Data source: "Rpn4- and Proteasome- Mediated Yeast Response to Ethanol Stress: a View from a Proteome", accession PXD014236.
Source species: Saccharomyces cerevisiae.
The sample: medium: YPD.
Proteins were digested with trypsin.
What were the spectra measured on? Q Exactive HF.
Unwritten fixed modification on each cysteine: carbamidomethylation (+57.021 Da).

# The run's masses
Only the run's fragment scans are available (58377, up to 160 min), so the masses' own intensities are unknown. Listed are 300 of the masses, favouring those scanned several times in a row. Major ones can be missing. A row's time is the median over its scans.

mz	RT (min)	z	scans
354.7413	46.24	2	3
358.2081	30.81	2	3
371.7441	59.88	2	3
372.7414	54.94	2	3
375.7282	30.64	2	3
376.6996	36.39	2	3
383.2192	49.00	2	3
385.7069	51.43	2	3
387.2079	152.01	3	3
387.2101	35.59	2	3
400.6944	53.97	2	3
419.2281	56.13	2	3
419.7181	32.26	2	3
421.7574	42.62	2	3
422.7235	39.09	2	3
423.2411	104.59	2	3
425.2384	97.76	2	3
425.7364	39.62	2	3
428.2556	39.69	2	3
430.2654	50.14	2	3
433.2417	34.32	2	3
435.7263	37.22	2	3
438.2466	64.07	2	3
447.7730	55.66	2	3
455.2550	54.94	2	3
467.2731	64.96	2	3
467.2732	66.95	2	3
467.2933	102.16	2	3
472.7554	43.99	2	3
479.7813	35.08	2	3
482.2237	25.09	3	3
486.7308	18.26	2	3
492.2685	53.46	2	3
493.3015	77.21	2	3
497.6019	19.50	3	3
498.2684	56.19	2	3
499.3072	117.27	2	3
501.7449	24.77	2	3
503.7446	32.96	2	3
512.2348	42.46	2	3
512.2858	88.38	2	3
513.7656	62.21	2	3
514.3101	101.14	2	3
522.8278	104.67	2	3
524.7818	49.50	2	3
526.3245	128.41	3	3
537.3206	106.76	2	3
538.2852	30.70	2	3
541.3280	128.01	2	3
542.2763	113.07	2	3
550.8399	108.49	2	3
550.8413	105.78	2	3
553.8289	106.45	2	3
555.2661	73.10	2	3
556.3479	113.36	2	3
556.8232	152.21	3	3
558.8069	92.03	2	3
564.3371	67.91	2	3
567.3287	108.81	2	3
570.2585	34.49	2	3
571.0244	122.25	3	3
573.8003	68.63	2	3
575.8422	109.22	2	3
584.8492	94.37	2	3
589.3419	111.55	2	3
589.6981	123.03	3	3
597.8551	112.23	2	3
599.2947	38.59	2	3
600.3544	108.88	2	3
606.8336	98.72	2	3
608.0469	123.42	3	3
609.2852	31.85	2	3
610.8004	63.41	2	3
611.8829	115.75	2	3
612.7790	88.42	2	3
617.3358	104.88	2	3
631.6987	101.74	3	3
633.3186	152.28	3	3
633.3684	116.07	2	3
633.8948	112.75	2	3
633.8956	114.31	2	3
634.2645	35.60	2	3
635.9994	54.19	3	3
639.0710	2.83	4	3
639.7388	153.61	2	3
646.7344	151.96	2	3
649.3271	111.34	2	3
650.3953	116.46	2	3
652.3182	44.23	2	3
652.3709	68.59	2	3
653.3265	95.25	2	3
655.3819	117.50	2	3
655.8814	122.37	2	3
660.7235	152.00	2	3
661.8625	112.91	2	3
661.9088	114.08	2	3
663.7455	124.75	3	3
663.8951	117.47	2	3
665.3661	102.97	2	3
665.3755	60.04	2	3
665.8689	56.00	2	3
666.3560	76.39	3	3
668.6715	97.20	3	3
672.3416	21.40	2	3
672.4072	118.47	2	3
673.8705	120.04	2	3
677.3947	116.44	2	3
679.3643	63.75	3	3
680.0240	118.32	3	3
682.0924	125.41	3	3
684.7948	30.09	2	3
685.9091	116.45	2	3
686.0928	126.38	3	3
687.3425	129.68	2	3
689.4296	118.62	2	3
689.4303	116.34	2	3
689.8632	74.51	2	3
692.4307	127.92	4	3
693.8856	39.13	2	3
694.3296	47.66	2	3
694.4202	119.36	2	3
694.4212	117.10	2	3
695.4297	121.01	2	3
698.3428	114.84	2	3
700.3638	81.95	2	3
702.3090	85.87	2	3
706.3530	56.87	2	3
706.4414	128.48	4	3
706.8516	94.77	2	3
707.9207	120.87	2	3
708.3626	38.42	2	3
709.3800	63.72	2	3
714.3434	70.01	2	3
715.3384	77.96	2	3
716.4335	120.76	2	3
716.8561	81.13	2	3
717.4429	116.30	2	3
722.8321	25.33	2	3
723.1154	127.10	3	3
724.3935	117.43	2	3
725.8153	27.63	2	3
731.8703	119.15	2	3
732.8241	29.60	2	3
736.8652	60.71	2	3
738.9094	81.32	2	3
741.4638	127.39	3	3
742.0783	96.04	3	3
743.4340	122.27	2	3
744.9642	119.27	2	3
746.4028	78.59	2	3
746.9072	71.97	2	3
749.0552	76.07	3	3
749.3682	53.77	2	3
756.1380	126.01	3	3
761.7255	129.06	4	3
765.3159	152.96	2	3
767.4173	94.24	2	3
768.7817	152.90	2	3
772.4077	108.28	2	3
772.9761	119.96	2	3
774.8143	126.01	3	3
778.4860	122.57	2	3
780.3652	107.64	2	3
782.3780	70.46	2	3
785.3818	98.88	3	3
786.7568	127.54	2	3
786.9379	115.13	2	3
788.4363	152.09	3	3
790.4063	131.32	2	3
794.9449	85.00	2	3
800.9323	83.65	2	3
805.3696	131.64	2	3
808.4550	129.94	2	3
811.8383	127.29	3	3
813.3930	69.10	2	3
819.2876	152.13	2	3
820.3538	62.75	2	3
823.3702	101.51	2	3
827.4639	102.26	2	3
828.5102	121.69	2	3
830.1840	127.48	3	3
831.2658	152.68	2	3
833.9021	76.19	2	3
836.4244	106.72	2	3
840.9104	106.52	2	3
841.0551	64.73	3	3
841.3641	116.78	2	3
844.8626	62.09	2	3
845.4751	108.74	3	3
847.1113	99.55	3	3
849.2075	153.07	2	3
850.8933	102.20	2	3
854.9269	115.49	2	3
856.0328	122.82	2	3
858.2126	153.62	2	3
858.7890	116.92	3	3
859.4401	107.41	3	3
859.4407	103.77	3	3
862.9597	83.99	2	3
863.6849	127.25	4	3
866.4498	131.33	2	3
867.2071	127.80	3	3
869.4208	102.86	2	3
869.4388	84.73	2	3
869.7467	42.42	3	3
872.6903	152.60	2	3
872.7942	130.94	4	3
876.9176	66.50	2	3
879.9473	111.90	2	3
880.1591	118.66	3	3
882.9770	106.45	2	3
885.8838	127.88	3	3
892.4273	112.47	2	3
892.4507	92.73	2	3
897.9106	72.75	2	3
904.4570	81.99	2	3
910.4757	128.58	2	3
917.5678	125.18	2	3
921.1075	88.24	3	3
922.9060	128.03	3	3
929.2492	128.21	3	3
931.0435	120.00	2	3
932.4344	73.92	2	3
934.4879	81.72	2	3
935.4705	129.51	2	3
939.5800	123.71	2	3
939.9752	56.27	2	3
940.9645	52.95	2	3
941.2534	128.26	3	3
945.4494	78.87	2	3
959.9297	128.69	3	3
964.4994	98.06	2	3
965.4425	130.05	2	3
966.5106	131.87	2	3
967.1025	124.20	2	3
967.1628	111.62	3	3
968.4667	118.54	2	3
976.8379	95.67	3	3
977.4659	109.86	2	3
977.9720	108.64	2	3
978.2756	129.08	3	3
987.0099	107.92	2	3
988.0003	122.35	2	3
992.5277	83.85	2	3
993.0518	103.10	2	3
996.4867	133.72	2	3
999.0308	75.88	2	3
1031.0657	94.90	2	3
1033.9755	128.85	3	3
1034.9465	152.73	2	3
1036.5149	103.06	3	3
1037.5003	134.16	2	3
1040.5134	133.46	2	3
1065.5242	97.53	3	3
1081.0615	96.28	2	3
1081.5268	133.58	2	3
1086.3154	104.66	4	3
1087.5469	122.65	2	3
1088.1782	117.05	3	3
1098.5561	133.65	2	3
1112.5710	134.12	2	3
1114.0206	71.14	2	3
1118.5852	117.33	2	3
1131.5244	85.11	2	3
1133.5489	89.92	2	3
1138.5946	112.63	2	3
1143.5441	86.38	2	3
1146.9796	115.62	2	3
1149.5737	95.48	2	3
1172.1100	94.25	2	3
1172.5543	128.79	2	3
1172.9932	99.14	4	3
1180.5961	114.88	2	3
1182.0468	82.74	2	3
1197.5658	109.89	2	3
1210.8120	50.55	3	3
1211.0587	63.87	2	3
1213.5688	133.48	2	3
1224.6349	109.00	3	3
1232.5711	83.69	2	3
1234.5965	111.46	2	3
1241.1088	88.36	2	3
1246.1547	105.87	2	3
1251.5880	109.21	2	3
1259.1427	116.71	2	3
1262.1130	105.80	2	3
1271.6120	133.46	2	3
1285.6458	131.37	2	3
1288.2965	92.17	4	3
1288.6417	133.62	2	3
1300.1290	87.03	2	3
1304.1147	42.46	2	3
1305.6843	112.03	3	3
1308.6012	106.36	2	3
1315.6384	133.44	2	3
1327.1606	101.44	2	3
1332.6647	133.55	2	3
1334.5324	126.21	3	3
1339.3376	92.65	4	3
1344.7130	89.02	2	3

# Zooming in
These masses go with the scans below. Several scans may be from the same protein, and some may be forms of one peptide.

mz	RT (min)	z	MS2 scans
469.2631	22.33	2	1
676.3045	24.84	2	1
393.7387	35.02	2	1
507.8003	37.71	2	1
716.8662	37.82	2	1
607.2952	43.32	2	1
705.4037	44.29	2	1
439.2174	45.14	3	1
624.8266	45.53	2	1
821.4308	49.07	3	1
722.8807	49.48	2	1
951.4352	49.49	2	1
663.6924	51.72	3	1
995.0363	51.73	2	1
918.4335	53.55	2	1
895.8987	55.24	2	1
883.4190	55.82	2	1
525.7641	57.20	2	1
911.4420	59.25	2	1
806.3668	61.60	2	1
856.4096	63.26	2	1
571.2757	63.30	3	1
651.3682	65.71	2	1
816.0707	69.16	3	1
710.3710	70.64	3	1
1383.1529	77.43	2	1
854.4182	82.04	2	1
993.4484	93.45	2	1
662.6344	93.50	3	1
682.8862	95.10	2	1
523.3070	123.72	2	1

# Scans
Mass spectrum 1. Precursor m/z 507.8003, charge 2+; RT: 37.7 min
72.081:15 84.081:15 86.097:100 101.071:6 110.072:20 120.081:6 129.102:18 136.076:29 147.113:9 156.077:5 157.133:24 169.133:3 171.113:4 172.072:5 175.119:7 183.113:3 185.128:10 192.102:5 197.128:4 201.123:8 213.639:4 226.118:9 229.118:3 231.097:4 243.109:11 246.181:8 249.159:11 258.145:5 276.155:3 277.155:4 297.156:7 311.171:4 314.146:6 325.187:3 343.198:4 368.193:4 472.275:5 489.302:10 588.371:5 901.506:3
Annotated peaks:
  147.113 y1 +K
  246.181 y2 +V
  489.302 y5 +GSV
  588.371 y6 +V
  901.506 y10
  185.128 b2 +IA
  129.102 y1-H2O
  472.275 y5-NH3
  157.133 a2
  171.113 internal-AV
  172.072 internal-GN
  243.109 internal-AGN
  314.146 internal-AGNA
  343.198 internal-VGSV
  72.081 immonium V
  84.081 immonium K-NH3
  86.097 immonium L/I
Putative peptide: IAGNAVGSVVK
Assignment confidence: 0.99

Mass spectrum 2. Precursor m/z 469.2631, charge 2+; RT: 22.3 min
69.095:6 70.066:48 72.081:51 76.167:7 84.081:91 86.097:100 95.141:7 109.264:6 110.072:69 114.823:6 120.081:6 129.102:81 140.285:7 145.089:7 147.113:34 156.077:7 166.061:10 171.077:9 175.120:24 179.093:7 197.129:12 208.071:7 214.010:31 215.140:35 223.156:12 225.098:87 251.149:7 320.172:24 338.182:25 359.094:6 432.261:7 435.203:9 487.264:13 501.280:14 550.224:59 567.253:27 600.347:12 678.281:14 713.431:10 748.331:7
Annotated peaks:
  175.120 y1 +R
  501.280 y4 +PTQ
  600.347 y5 +V
  713.431 y6 +I
  225.098 b2 +SH
  338.182 b3 +I
  320.172 b3-H2O
  197.129 internal-VP
  223.156 internal-HI-CO
  251.149 internal-HI
  70.066 immonium P
  72.081 immonium V
  86.097 immonium L/I
  110.072 immonium H
Putative peptide: SHIVPTQR
Assignment confidence: 0.98

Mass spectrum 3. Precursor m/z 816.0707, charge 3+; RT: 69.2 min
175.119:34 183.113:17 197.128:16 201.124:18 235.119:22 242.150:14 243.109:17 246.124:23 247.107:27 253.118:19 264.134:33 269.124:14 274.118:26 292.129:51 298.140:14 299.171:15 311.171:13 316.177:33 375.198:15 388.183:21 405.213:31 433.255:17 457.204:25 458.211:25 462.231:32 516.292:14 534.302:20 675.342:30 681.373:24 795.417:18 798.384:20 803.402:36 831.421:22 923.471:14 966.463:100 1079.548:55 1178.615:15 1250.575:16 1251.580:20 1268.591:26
Annotated peaks:
  175.119 y1 +R
  375.198 y3 +AE
  462.231 y4 +S
  675.342 y6 +NV
  803.402 y7 +Q
  966.463 y8 +Y
  1079.548 y9 +I
  1178.615 y10 +V
  235.119 b2 +HP
  433.255 b4 +VV
  534.302 b5 +T
  681.373 b6 +F
  795.417 b7 +N
  923.471 b8 +Q
  1268.591 b11 +ETD
  316.177 b3-H2O
  516.292 b5-H2O
  1250.575 b11-H2O
  183.113 internal-VT-H2O
  197.128 internal-PV
  201.124 internal-VT
  243.109 internal-NQ
  264.134 internal-YQ-CO
  292.129 internal-YQ
  405.213 internal-IYQ
  1251.580 b11-H2O isotope
Putative peptide: HPVVTFNQETDVIYQNVSAER
Assignment confidence: 0.99

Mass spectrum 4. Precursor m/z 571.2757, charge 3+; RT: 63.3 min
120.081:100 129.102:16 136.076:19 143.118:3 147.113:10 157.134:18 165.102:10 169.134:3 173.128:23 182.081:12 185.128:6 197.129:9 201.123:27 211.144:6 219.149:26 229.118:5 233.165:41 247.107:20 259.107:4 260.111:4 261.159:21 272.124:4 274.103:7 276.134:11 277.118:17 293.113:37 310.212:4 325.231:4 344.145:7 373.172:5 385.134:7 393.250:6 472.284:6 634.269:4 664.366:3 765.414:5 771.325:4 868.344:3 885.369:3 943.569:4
Annotated peaks:
  147.113 y1 +K
  634.269 y5
  771.325 y6 +H
  885.369 y7 +N
  185.128 b2 +AL
  129.102 y1-H2O
  373.172 y3-NH3
  868.344 y7-NH3
  157.134 a2
Putative peptide: ALSLDDLVNHDENEK
Assignment confidence: 0.90

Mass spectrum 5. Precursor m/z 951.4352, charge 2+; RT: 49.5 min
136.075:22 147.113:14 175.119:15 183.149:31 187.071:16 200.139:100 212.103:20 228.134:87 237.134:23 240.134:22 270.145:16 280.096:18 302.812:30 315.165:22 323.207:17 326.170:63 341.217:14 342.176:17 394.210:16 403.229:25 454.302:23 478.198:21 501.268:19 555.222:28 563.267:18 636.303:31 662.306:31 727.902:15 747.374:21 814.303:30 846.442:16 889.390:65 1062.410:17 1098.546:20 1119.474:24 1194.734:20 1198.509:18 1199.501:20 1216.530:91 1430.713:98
Annotated peaks:
  147.113 y1 +K
  403.229 y4 +ANA
  662.306 y7 +GSD
  1119.474 y11
  1216.530 y12 +P
  228.134 b2 +NL
  341.217 b3 +L
  315.165 y3-NH3
  1198.509 y12-H2O
  1199.501 y12-NH3
  323.207 b3-H2O
  200.139 a2
  555.222 internal-PPMND
Putative peptide: NLLSNGSPPMNDGSDANAK
Assignment confidence: 0.90

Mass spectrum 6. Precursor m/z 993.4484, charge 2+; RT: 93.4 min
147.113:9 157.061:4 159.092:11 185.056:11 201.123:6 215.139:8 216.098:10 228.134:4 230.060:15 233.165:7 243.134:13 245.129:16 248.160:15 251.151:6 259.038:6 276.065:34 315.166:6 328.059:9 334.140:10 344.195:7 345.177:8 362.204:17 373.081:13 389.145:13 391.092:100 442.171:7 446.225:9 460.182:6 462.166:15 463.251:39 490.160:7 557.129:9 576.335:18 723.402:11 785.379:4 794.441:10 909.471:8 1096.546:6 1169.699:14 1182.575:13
Annotated peaks:
  147.113 y1 +K
  248.160 y2 +T
  362.204 y3 +N
  463.251 y4 +T
  576.335 y5 +I
  723.402 y6 +F
  794.441 y7 +A
  909.471 y8 +D
  1182.575 y10 +SW
  276.065 b2 +CD
  391.092 b3 +D
  490.160 b4 +V
  344.195 y3-H2O
  345.177 y3-NH3
  446.225 y4-NH3
  373.081 b3-H2O
  462.166 a4
  201.123 internal-LS
  215.139 internal-IT
  216.098 internal-TN
  228.134 internal-NL
  315.166 internal-SNL
  334.140 internal-DAF
  389.145 internal-SWD
  460.182 internal-SWDA
  159.092 immonium W
Putative peptide: CDDVSNLSWDAFITNTK
Assignment confidence: 0.99

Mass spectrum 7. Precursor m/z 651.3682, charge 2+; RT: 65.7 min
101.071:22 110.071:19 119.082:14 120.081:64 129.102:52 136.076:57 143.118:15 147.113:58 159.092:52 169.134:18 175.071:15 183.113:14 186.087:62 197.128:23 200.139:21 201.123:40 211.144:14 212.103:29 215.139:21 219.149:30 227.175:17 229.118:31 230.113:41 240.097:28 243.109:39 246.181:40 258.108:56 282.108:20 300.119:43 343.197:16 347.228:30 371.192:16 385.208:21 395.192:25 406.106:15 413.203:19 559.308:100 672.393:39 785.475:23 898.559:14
Annotated peaks:
  147.113 y1 +K
  347.228 y3 +SI
  559.308 y5 +PD
  672.393 y6 +L
  785.475 y7 +I
  898.559 y8 +L
  175.071 b2 +SS
  129.102 y1-H2O
  258.108 b3-H2O
  282.108 internal-PDS-H2O
  300.119 internal-PDS
  343.197 internal-TQL
  413.203 internal-LPDS
  101.071 immonium Q
Putative peptide: SSTQLILPDSIK
Assignment confidence: 0.99

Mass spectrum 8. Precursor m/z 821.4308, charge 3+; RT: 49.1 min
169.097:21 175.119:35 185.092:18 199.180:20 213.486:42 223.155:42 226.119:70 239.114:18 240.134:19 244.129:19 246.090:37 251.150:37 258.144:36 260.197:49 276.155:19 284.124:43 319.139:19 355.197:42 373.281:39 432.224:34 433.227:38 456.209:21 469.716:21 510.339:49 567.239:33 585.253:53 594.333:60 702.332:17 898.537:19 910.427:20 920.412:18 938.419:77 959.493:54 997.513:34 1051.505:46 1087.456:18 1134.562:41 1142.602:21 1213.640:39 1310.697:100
Annotated peaks:
  260.197 y2 +LK
  373.281 y3 +I
  510.339 y4 +H
  898.537 y8
  1142.602 y10 +DE
  1213.640 y11 +A
  1310.697 y12 +P
  702.332 b6
  456.209 b4-H2O
  585.253 b5-H2O
  997.513 b9-H2O
  284.124 internal-PAD
Putative peptide: ETDKEVVLTHPADETTSVHILK
Assignment confidence: 0.90

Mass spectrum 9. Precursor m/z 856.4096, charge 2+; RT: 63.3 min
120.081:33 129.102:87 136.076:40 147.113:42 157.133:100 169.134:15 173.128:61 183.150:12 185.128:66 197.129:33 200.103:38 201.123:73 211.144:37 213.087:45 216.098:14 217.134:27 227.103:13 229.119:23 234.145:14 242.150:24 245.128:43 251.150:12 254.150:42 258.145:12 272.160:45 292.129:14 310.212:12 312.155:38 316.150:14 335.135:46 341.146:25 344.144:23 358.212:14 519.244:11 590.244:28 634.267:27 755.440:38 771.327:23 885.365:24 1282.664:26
The same neutral mass as scan 4, at another charge and at about the same time. Recurring here: that scan's b2, y1, y5, y6 and y7.
Annotated peaks:
  147.113 y1 +K
  519.244 y4 +ENE
  634.267 y5 +D
  771.327 y6 +H
  885.365 y7 +N
  185.128 b2 +AL
  272.160 b3 +S
  129.102 y1-H2O
  258.145 y2-H2O
  254.150 b3-H2O
  157.133 a2
  316.150 internal-SLD
  344.144 internal-LDD
Putative peptide: ALSLDDLVNHDENEK
Assignment confidence: 0.99

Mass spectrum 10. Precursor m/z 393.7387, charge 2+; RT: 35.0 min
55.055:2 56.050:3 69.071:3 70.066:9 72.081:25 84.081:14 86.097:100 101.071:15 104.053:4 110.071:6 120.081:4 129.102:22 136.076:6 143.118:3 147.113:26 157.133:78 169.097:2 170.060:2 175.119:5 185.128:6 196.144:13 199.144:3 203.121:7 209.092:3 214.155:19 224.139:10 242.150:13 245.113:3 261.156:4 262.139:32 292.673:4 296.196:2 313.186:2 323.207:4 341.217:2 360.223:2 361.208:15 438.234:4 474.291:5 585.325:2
Annotated peaks:
  147.113 y1 +K
  262.139 y2 +D
  361.208 y3 +V
  474.291 y4 +I
  185.128 b2 +AI
  313.186 b3 +Q
  129.102 y1-H2O
  245.113 y2-NH3
  585.325 y5-NH3
  292.673 y5-H2O 2+
  157.133 a2
  214.155 internal-IQ-CO
  242.150 internal-IQ
  341.217 internal-QIV
  72.081 immonium V
  84.081 immonium K-NH3
  86.097 immonium L/I
  101.071 immonium Q
Putative peptide: AIQIVDK
Assignment confidence: 0.98

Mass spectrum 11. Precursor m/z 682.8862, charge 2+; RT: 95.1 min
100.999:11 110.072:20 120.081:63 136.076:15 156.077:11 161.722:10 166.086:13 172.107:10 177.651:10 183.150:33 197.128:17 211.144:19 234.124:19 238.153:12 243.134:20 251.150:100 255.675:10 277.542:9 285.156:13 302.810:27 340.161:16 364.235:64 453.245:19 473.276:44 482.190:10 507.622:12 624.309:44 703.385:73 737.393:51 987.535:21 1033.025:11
Annotated peaks:
  166.086 y1 +F
  251.150 b2 +LH
  364.235 b3 +I
  703.385 b8
  987.535 b11 +LGN
  183.150 internal-IP-CO
  211.144 internal-IP
  285.156 internal-LGN
  340.161 internal-PGGGA
  453.245 internal-PGGGAL
  110.072 immonium H
  120.081 immonium F
Putative peptide: LHIPGGGALGNLVF
Assignment confidence: 0.85

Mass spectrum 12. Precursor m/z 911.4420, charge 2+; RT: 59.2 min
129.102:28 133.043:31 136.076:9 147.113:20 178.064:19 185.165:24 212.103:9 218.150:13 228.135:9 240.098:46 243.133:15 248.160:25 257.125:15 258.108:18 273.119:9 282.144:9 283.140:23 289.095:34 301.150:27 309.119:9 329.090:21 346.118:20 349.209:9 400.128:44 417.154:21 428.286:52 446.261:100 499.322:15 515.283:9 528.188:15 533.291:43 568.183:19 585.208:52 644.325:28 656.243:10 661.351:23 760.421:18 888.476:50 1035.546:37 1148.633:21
Annotated peaks:
  147.113 y1 +K
  248.160 y2 +T
  349.209 y3 +T
  446.261 y4 +P
  533.291 y5 +S
  661.351 y6 +Q
  760.421 y7 +V
  888.476 y9 +GA
  1035.546 y10 +F
  1148.633 y11 +L
  258.108 b2 +EQ
  129.102 y1-H2O
  515.283 y5-H2O
  644.325 y6-NH3
  240.098 b2-H2O
  400.128 b3-H2O
  528.188 b4-H2O
  585.208 b5-H2O
  656.243 b6-H2O
  228.135 internal-VQ
  257.125 internal-QGA
  289.095 internal-QC
  346.118 internal-CQG
  417.154 internal-QCQ
  133.043 immonium C(cam)
Putative peptide: EQCQGALFGAVQSPTTK
Assignment confidence: 0.99

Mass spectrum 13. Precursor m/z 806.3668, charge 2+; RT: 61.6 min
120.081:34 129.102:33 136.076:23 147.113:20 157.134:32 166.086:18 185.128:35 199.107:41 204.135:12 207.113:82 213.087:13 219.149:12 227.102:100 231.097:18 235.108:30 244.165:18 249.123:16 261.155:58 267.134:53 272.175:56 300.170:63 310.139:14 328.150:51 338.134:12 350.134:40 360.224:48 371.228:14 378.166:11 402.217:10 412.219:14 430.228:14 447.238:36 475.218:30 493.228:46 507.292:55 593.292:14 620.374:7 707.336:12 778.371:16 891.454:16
Annotated peaks:
  147.113 y1 +K
  244.165 y2 +P
  430.228 y4 +EG
  593.292 y5 +Y
  707.336 y6 +N
  778.371 y7 +A
  891.454 y8 +L
  235.108 b2 +SF
  350.134 b3 +D
  129.102 y1-H2O
  412.219 y4-H2O
  207.113 a2
  120.081 immonium F
  136.076 immonium Y
Putative peptide: SFDANADLANYEGPK
Assignment confidence: 0.99

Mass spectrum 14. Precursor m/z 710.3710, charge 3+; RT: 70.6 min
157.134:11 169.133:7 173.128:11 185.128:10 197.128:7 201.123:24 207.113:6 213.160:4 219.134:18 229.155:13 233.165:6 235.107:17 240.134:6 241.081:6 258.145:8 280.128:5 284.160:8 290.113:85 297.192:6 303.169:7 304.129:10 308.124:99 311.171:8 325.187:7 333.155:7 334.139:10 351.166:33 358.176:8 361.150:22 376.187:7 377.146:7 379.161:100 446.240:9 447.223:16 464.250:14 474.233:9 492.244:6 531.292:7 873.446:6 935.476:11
Annotated peaks:
  531.292 y4
  358.176 y3-NH3
  873.446 y15-H2O 2+
  474.233 b10-H2O 2+
Putative peptide: GLGHAFGPDITDRFLRNNK selected as M+1
Assignment confidence: 0.55

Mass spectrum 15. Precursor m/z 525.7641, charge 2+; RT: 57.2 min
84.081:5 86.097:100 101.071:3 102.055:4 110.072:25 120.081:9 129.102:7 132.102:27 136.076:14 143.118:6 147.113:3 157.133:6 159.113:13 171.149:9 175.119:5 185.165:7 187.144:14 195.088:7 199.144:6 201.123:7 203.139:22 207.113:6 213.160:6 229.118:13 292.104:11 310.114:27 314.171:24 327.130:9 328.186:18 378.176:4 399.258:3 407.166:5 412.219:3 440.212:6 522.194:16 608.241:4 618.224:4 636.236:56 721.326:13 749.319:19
Annotated peaks:
  132.102 y1 +L
  203.139 y2 +A
  195.088 b2 +HG
  310.114 b3 +D
  407.166 b4 +P
  522.194 b5 +D
  636.236 b6 +N
  749.319 b7 +I
  292.104 b3-H2O
  618.224 b6-H2O
  608.241 a6
  721.326 a7
  185.165 internal-IV-CO
  213.160 internal-IV
  327.130 internal-PDN
  440.212 internal-PDNI
  86.097 immonium L/I
  110.072 immonium H
Putative peptide: HGDPDNIVAL
Assignment confidence: 0.99

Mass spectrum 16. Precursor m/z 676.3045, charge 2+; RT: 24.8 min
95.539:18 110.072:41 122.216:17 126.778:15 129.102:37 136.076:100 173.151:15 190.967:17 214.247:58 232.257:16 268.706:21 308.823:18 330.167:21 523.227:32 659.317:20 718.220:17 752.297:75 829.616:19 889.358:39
Annotated peaks:
  523.227 y4
  752.297 y6 +ND
  889.358 y7 +H
  110.072 immonium H
  136.076 immonium Y
Putative peptide: VSYIHNDSCTR
Assignment confidence: 0.90

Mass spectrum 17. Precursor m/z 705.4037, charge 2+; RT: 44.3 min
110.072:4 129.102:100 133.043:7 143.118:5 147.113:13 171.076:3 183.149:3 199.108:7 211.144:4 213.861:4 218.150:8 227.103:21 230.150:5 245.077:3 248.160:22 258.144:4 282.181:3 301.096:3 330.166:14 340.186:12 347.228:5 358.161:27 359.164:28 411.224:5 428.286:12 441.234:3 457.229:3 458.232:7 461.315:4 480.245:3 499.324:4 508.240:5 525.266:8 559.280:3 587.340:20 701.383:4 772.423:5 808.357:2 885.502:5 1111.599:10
Annotated peaks:
  147.113 y1 +K
  248.160 y2 +T
  587.340 y5 +PEL
  701.383 y6 +N
  772.423 y7 +A
  885.502 y8 +I
  1111.599 y10 +PE
  129.102 y1-H2O
  230.150 y2-H2O
  282.181 b3-NH3
  143.118 a2
  340.186 internal-PEI
  411.224 internal-PEIA
  441.234 internal-PELT
  525.266 internal-PEIAN
Putative peptide: GLKPEIANPELTK
Assignment confidence: 0.99

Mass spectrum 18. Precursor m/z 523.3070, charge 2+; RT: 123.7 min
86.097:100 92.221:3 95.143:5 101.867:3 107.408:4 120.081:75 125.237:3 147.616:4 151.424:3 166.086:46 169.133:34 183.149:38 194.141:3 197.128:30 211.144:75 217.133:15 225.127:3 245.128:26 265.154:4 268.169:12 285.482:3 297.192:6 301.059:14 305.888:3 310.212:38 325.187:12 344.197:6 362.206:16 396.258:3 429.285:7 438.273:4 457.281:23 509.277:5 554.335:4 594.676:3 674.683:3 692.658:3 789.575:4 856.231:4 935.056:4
Annotated peaks:
  166.086 y1 +F
  265.154 y2 +V
  362.206 y3 +P
  509.277 y4 +F
  325.187 b4
  438.273 b5 +L
  344.197 y3-H2O
  297.192 a4
  169.133 internal-PV-CO
  183.149 internal-IP-CO
  197.128 internal-PV
  211.144 internal-IP
  217.133 internal-FP-CO
  245.128 internal-FP
  310.212 internal-PLV
  457.281 internal-PLVF
  554.335 internal-PLVFP
  86.097 immonium L/I
  120.081 immonium F
Putative peptide: GGIPLVFPVF
Assignment confidence: 0.99

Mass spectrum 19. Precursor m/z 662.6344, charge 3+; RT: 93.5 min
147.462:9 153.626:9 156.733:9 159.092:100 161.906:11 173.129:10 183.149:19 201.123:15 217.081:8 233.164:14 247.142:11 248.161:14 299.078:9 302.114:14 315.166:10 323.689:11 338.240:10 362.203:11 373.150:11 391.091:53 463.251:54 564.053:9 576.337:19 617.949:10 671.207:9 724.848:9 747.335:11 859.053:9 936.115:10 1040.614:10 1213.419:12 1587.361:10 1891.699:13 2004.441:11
The same neutral mass as scan 6, in a different charge state and at about the same time. Recurring here: that scan's b3, y2, y3, y4 and y5.
Annotated peaks:
  248.161 y2 +TK
  362.203 y3 +N
  463.251 y4 +T
  576.337 y5 +I
  391.091 b3 +CDD
  173.129 internal-LS-CO
  201.123 internal-LS
  302.114 internal-WD
  315.166 internal-SNL
  373.150 internal-WDA
  159.092 immonium W
Putative peptide: CDDVSNLSWDAFITNTK
Assignment confidence: 0.90

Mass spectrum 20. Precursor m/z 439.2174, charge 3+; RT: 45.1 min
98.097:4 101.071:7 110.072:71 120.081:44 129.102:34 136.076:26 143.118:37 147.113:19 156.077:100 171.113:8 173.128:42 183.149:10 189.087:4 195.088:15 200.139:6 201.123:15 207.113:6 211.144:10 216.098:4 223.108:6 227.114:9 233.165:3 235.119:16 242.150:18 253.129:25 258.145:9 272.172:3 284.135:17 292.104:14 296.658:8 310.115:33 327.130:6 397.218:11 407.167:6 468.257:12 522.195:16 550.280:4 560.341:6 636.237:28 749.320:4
Against scan 15, this peptide measures about 265.12 Da heavier. Shared peaks include that scan's b2, b3, b4, b5, b6 and b7. Shifted by that mass: scan 15's y1 to 397.218 (y4 here), y2 to 468.257 (y5 here).
Annotated peaks:
  156.077 y1 +H
  227.114 y2 +A
  284.135 y3 +G
  397.218 y4 +L
  468.257 y5 +A
  195.088 b2 +HG
  310.115 b3 +D
  407.167 b4 +P
  522.195 b5 +D
  636.237 b6 +N
  749.320 b7 +I
  292.104 b3-H2O
  143.118 internal-VA-CO
  171.113 internal-VA
  242.150 internal-ALG
  327.130 internal-PDN
  110.072 immonium H
Putative peptide: HGDPDNIVALGAH
Assignment confidence: 0.99

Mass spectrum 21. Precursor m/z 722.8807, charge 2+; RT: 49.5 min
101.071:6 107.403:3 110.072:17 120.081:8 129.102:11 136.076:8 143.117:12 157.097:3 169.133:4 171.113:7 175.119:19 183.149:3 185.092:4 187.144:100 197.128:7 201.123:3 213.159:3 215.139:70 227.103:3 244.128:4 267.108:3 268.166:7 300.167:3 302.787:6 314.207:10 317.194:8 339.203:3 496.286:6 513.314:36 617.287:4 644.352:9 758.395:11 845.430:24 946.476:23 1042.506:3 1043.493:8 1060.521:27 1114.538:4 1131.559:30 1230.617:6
Annotated peaks: no ion series assigned
Putative peptide: unknown

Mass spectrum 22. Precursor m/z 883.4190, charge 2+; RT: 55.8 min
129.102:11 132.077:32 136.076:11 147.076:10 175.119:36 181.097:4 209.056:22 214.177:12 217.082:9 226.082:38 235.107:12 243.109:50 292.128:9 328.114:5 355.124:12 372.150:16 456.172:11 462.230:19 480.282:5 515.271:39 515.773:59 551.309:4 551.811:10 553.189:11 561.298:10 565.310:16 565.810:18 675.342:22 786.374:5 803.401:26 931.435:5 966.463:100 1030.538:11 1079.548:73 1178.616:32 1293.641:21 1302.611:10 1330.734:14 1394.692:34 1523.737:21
Relative to scan 3, the neutral mass is about 680.37 Da lighter. Shared peaks include scan 3's y1, y4, y6, y7, y8, y9 and y10. Shifted by that mass: scan 3's b8 to 243.109 (b2 here).
Annotated peaks:
  175.119 y1 +R
  462.230 y4 +SAE
  561.298 y5 +V
  675.342 y6 +N
  803.401 y7 +Q
  966.463 y8 +Y
  1079.548 y9 +I
  1178.616 y10 +V
  1293.641 y11 +D
  1394.692 y12 +T
  1523.737 y13 +E
  243.109 b2 +NQ
  372.150 b3 +E
  786.374 y7-NH3
  226.082 b2-NH3
  355.124 b3-NH3
  456.172 b4-NH3
  217.082 internal-TD
  292.128 internal-YQ
  136.076 immonium Y
Putative peptide: NQETDVIYQNVSAER
Assignment confidence: 0.99

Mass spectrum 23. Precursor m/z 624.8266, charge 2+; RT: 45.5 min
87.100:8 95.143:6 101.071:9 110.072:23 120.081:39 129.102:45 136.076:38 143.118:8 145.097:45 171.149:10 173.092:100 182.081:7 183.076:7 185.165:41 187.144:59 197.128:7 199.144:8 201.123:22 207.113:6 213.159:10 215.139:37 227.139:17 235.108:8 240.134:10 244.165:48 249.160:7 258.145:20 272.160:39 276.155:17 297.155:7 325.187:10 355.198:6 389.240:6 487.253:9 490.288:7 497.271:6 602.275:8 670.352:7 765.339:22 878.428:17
Annotated peaks:
  244.165 y2 +PK
  487.253 y4 +NE
  602.275 y5 +D
  765.339 y6 +Y
  878.428 y7 +I
  173.092 b2 +TA
  272.160 b3 +V
  129.102 y1-H2O
  227.139 y2-NH3
  355.198 y3-H2O
  145.097 a2
  171.149 internal-VV-CO
  185.165 internal-VI-CO
  199.144 internal-VV
  213.159 internal-VI
  136.076 immonium Y
Putative peptide: TAVVIYDNEPK
Assignment confidence: 0.99

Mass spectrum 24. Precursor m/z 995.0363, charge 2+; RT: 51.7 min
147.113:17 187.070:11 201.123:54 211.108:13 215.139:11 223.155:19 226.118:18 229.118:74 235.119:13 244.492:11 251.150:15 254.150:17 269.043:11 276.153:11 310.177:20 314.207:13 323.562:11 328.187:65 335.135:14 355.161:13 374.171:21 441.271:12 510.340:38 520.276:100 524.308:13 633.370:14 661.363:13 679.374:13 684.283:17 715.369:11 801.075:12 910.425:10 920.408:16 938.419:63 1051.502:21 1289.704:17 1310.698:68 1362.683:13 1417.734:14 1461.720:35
Relative to scan 8, this peptide measures about 473.21 Da lighter. Recurring here: scan 8's y4 and y12. Moved by the same mass: scan 8's b6 to 229.118 (b2 here).
Annotated peaks:
  147.113 y1 +K
  510.340 y4 +HIL
  1310.698 y12
  229.118 b2 +EV
  328.187 b3 +V
  441.271 b4 +L
  679.374 b6 +TH
  715.369 y13-H2O 2+
  211.108 b2-H2O
  310.177 b3-H2O
  524.308 b5-H2O
  661.363 b6-H2O
  1461.720 b14-H2O
  201.123 a2
  187.070 internal-AD
  215.139 internal-LT
  223.155 internal-HI-CO
  235.119 internal-HP
  251.150 internal-HI
  314.207 internal-VLT
Putative peptide: EVVLTHPADETTSVHILK
Assignment confidence: 0.90

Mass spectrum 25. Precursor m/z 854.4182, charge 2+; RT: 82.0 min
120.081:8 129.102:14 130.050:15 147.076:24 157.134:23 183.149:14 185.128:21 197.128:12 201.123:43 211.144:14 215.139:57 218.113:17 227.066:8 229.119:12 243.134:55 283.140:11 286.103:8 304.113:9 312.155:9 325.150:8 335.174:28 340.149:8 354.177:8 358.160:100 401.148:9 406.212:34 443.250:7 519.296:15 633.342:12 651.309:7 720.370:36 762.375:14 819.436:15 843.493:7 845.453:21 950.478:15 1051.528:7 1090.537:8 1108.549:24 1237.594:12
Annotated peaks:
  335.174 y3 +GMK
  406.212 y4 +A
  519.296 y5 +L
  633.342 y6 +N
  720.370 y7 +S
  819.436 y8 +V
  950.478 y9 +M
  1051.528 y10 +T
  1108.549 y11 +G
  1237.594 y12 +E
  243.134 b2 +IE
  358.160 b3 +D
  129.102 y1-H2O
  1090.537 y11-H2O
  340.149 b3-H2O
  215.139 a2
  157.134 internal-LA-CO
  185.128 internal-LA
  201.123 internal-DI-CO
  229.119 internal-DI
Putative peptide: IEDIEGTMVSNLAGMK
Assignment confidence: 0.99

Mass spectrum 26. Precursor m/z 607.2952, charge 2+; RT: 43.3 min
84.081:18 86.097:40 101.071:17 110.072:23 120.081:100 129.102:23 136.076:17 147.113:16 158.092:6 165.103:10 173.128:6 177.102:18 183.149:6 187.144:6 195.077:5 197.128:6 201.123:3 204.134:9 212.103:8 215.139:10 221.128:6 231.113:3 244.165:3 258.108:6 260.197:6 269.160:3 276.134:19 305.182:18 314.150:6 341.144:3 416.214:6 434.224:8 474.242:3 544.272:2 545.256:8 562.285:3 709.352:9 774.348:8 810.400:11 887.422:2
Annotated peaks:
  147.113 y1 +K
  204.134 y2 +G
  305.182 y3 +T
  434.224 y4 +E
  562.285 y5 +Q
  709.352 y6 +F
  810.400 y7 +T
  276.134 b3 +AGF
  129.102 y1-H2O
  416.214 y4-H2O
  544.272 y5-H2O
  545.256 y5-NH3
  101.071 a2
  258.108 internal-QE
  84.081 immonium K-NH3
  120.081 immonium F
Putative peptide: AGFQTFQETGK
Assignment confidence: 0.99

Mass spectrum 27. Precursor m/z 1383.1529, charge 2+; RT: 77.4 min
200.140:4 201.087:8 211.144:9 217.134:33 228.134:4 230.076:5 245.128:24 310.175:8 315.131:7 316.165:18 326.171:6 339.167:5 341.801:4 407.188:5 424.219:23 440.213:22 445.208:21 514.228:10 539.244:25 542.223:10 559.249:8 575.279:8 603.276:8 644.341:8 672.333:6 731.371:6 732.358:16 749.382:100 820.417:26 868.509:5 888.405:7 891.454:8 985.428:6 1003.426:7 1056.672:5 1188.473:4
Annotated peaks:
  310.175 y2 +YK
  424.219 y3 +N
  539.244 y4 +D
  749.382 y6 +PI
  820.417 y7 +A
  891.454 y8 +A
  245.128 b2 +PF
  316.165 b3 +A
  445.208 b4 +E
  559.249 b5 +N
  672.333 b6 +L
  888.405 b8 +ES
  1003.426 b9 +D
  407.188 y3-NH3
  731.371 y6-H2O
  732.358 y6-NH3
  542.223 b5-NH3
  985.428 b9-H2O
  217.134 a2
  644.341 a6
  200.140 internal-NL-CO
  201.087 internal-AE
  211.144 internal-PI
  228.134 internal-NL
  230.076 internal-DN
  315.131 internal-AEN
  326.171 internal-PID
  440.213 internal-PIDN
  603.276 internal-PIDNY
Putative peptide: PFAENLESDINQTETGQAAPIDNYK
Assignment confidence: 0.99

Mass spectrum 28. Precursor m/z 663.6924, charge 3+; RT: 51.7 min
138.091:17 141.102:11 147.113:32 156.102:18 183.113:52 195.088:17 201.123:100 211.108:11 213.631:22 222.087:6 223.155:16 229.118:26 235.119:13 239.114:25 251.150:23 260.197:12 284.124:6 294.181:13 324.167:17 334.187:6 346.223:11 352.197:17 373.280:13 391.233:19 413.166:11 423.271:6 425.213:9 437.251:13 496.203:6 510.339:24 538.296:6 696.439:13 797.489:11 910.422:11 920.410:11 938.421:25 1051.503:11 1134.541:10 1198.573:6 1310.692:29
Same neutral mass as scan 24, in a different charge state and at about the same time. Recurring here: that scan's b2, y1, y4 and y12.
Annotated peaks:
  147.113 y1 +K
  260.197 y2 +L
  373.280 y3 +I
  510.339 y4 +H
  696.439 y6 +SV
  797.489 y7 +T
  1310.692 y12
  229.118 b2 +EV
  211.108 b2-H2O
  201.123 a2
  284.124 internal-PAD
  324.167 internal-SVH
  334.187 internal-LTH-H2O
  352.197 internal-LTH
  413.166 internal-PADE
  425.213 internal-TSVH
  437.251 internal-SVHI
Putative peptide: EVVLTHPADETTSVHILK
Assignment confidence: 0.90

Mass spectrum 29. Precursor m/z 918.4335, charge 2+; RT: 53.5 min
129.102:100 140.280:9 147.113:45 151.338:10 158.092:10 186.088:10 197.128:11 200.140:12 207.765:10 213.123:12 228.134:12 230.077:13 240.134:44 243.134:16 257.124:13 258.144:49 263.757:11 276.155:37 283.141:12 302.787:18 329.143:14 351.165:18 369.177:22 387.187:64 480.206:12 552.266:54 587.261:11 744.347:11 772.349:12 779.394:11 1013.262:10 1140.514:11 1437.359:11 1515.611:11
Annotated peaks:
  147.113 y1 +K
  276.155 y2 +E
  552.266 y4 +FE
  779.394 y6 +NI
  258.144 b2 +KE
  387.187 b3 +E
  587.261 b5 +EA
  772.349 b7 +NA
  129.102 y1-H2O
  240.134 b2-H2O
  369.177 b3-H2O
  744.347 a7
  158.092 internal-AN-CO
  186.088 internal-AN
  200.140 internal-NI-CO
  228.134 internal-NI
  230.077 internal-DN
  257.124 internal-ANA
  329.143 internal-VDN
Putative peptide: KEEEANAAVDNIFEEK
Assignment confidence: 0.98

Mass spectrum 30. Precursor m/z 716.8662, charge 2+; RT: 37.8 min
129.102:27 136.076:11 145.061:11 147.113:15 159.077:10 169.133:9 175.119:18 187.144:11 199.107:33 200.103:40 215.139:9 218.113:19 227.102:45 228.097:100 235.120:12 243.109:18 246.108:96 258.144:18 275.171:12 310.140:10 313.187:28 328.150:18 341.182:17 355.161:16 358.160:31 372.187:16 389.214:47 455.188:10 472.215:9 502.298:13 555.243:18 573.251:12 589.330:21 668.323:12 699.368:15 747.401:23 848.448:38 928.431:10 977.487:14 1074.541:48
Annotated peaks:
  147.113 y1 +K
  275.171 y2 +Q
  389.214 y3 +N
  502.298 y4 +I
  589.330 y5 +S
  747.401 y7 +GT
  848.448 y8 +T
  977.487 y9 +E
  1074.541 y10 +P
  145.061 b2 +SG
  246.108 b3 +T
  129.102 y1-H2O
  258.144 y2-NH3
  372.187 y3-NH3
  228.097 b3-H2O
  341.182 b4-H2O
  668.323 b7-H2O
  218.113 a3
  159.077 internal-GT
  187.144 internal-TL-CO
  199.107 internal-PE-CO
  215.139 internal-TL
  227.102 internal-PE
  243.109 internal-NQ
  310.140 internal-PET-H2O
  328.150 internal-PET
  573.251 internal-PETGTS
Putative peptide: SGTLPETGTSINQK
Assignment confidence: 0.99

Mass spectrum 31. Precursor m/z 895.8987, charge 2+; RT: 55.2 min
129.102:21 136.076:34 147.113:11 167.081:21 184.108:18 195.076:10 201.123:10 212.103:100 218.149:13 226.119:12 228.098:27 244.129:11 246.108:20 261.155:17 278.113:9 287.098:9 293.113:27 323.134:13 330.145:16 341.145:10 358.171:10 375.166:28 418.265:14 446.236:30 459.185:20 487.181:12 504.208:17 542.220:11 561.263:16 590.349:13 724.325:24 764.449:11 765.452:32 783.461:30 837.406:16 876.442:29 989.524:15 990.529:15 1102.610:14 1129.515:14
Annotated peaks:
  147.113 y1 +K
  261.155 y2 +N
  446.236 y4 +AN
  561.263 y5 +D
  724.325 y6 +Y
  837.406 y7 +I
  1129.515 y9 +YE
  129.102 y1-H2O
  244.129 y2-NH3
  358.171 y3-NH3
  375.166 internal-PNY
  504.208 internal-PNYE
  136.076 immonium Y
Putative peptide: ASPNYEYEIYDANNK
Assignment confidence: 0.99

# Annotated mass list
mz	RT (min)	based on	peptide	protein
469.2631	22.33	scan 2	SHIVPTQR	SFB3
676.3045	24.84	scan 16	VSYIHNDSCTR	CET1
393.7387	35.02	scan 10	AIQIVDK	YMR099C
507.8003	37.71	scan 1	IAGNAVGSVVK	CET1
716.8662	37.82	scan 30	SGTLPETGTSINQK	SFB3
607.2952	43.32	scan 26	AGFQTFQETGK	LYS12
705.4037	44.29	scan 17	GLKPEIANPELTK	YMR099C
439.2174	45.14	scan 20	HGDPDNIVALGAH	APE3
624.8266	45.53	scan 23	TAVVIYDNEPK	APE3
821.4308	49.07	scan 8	ETDKEVVLTHPADETTSVHILK	YMR099C
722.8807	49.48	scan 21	unknown	-
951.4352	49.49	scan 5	NLLSNGSPPMNDGSDANAK	CET1
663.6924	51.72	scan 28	EVVLTHPADETTSVHILK	YMR099C
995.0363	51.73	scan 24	EVVLTHPADETTSVHILK	YMR099C
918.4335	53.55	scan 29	KEEEANAAVDNIFEEK	CET1
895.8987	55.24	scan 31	ASPNYEYEIYDANNK	APE3
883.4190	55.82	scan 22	NQETDVIYQNVSAER	YMR099C
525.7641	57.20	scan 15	HGDPDNIVAL	APE3
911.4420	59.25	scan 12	EQCQGALFGAVQSPTTK	LYS12
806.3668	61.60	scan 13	SFDANADLANYEGPK	PPT1
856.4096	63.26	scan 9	ALSLDDLVNHDENEK	CET1
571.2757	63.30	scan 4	ALSLDDLVNHDENEK	CET1
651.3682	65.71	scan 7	SSTQLILPDSIK	SFB3
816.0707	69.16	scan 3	HPVVTFNQETDVIYQNVSAER	YMR099C
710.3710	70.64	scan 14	GLGHAFGPDITDRFLRNNK selected as M+1 (uncertain)	PPT1, if the peptide is right
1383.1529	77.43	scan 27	PFAENLESDINQTETGQAAPIDNYK	CET1
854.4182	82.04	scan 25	IEDIEGTMVSNLAGMK	YMR099C
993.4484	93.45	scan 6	CDDVSNLSWDAFITNTK	APE3
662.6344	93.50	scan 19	CDDVSNLSWDAFITNTK	APE3
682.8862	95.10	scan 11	LHIPGGGALGNLVF	FAA1
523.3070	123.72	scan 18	GGIPLVFPVF	YMR099C

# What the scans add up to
- Scans 1, 4, 5, 9, 16, 27 and 29: 6 peptides of mRNA-capping enzyme subunit beta (CET1, O13297). These scans cover residues 13-27, 42-66, 118-136, 186-212 and 459-469 of its 549 residues.
- Scans 2, 7 and 30: 3 peptides of SED5-binding protein 3 (SFB3, P38810). These scans cover residues 121-128, 679-690 and 827-840 of its 929 residues.
- Scans 3, 8, 10, 17, 18, 22, 24, 25 and 28: 8 peptides of Glucose-6-phosphate 1-epimerase (YMR099C, Q03161). These scans cover residues 5-26, 58-67, 106-118, 164-179 and 193-220 of its 297 residues.
- Scans 6, 15, 19, 20, 23 and 31: 5 peptides of Aminopeptidase Y (APE3, P37302). These scans cover residues 228-238, 302-314, 390-404 and 475-491 of its 537 residues.
- Scans 12 and 26: 2 peptides of Homoisocitrate dehydrogenase, mitochondrial (LYS12, P40495). These scans cover residues 64-74 and 86-102 of its 371 residues.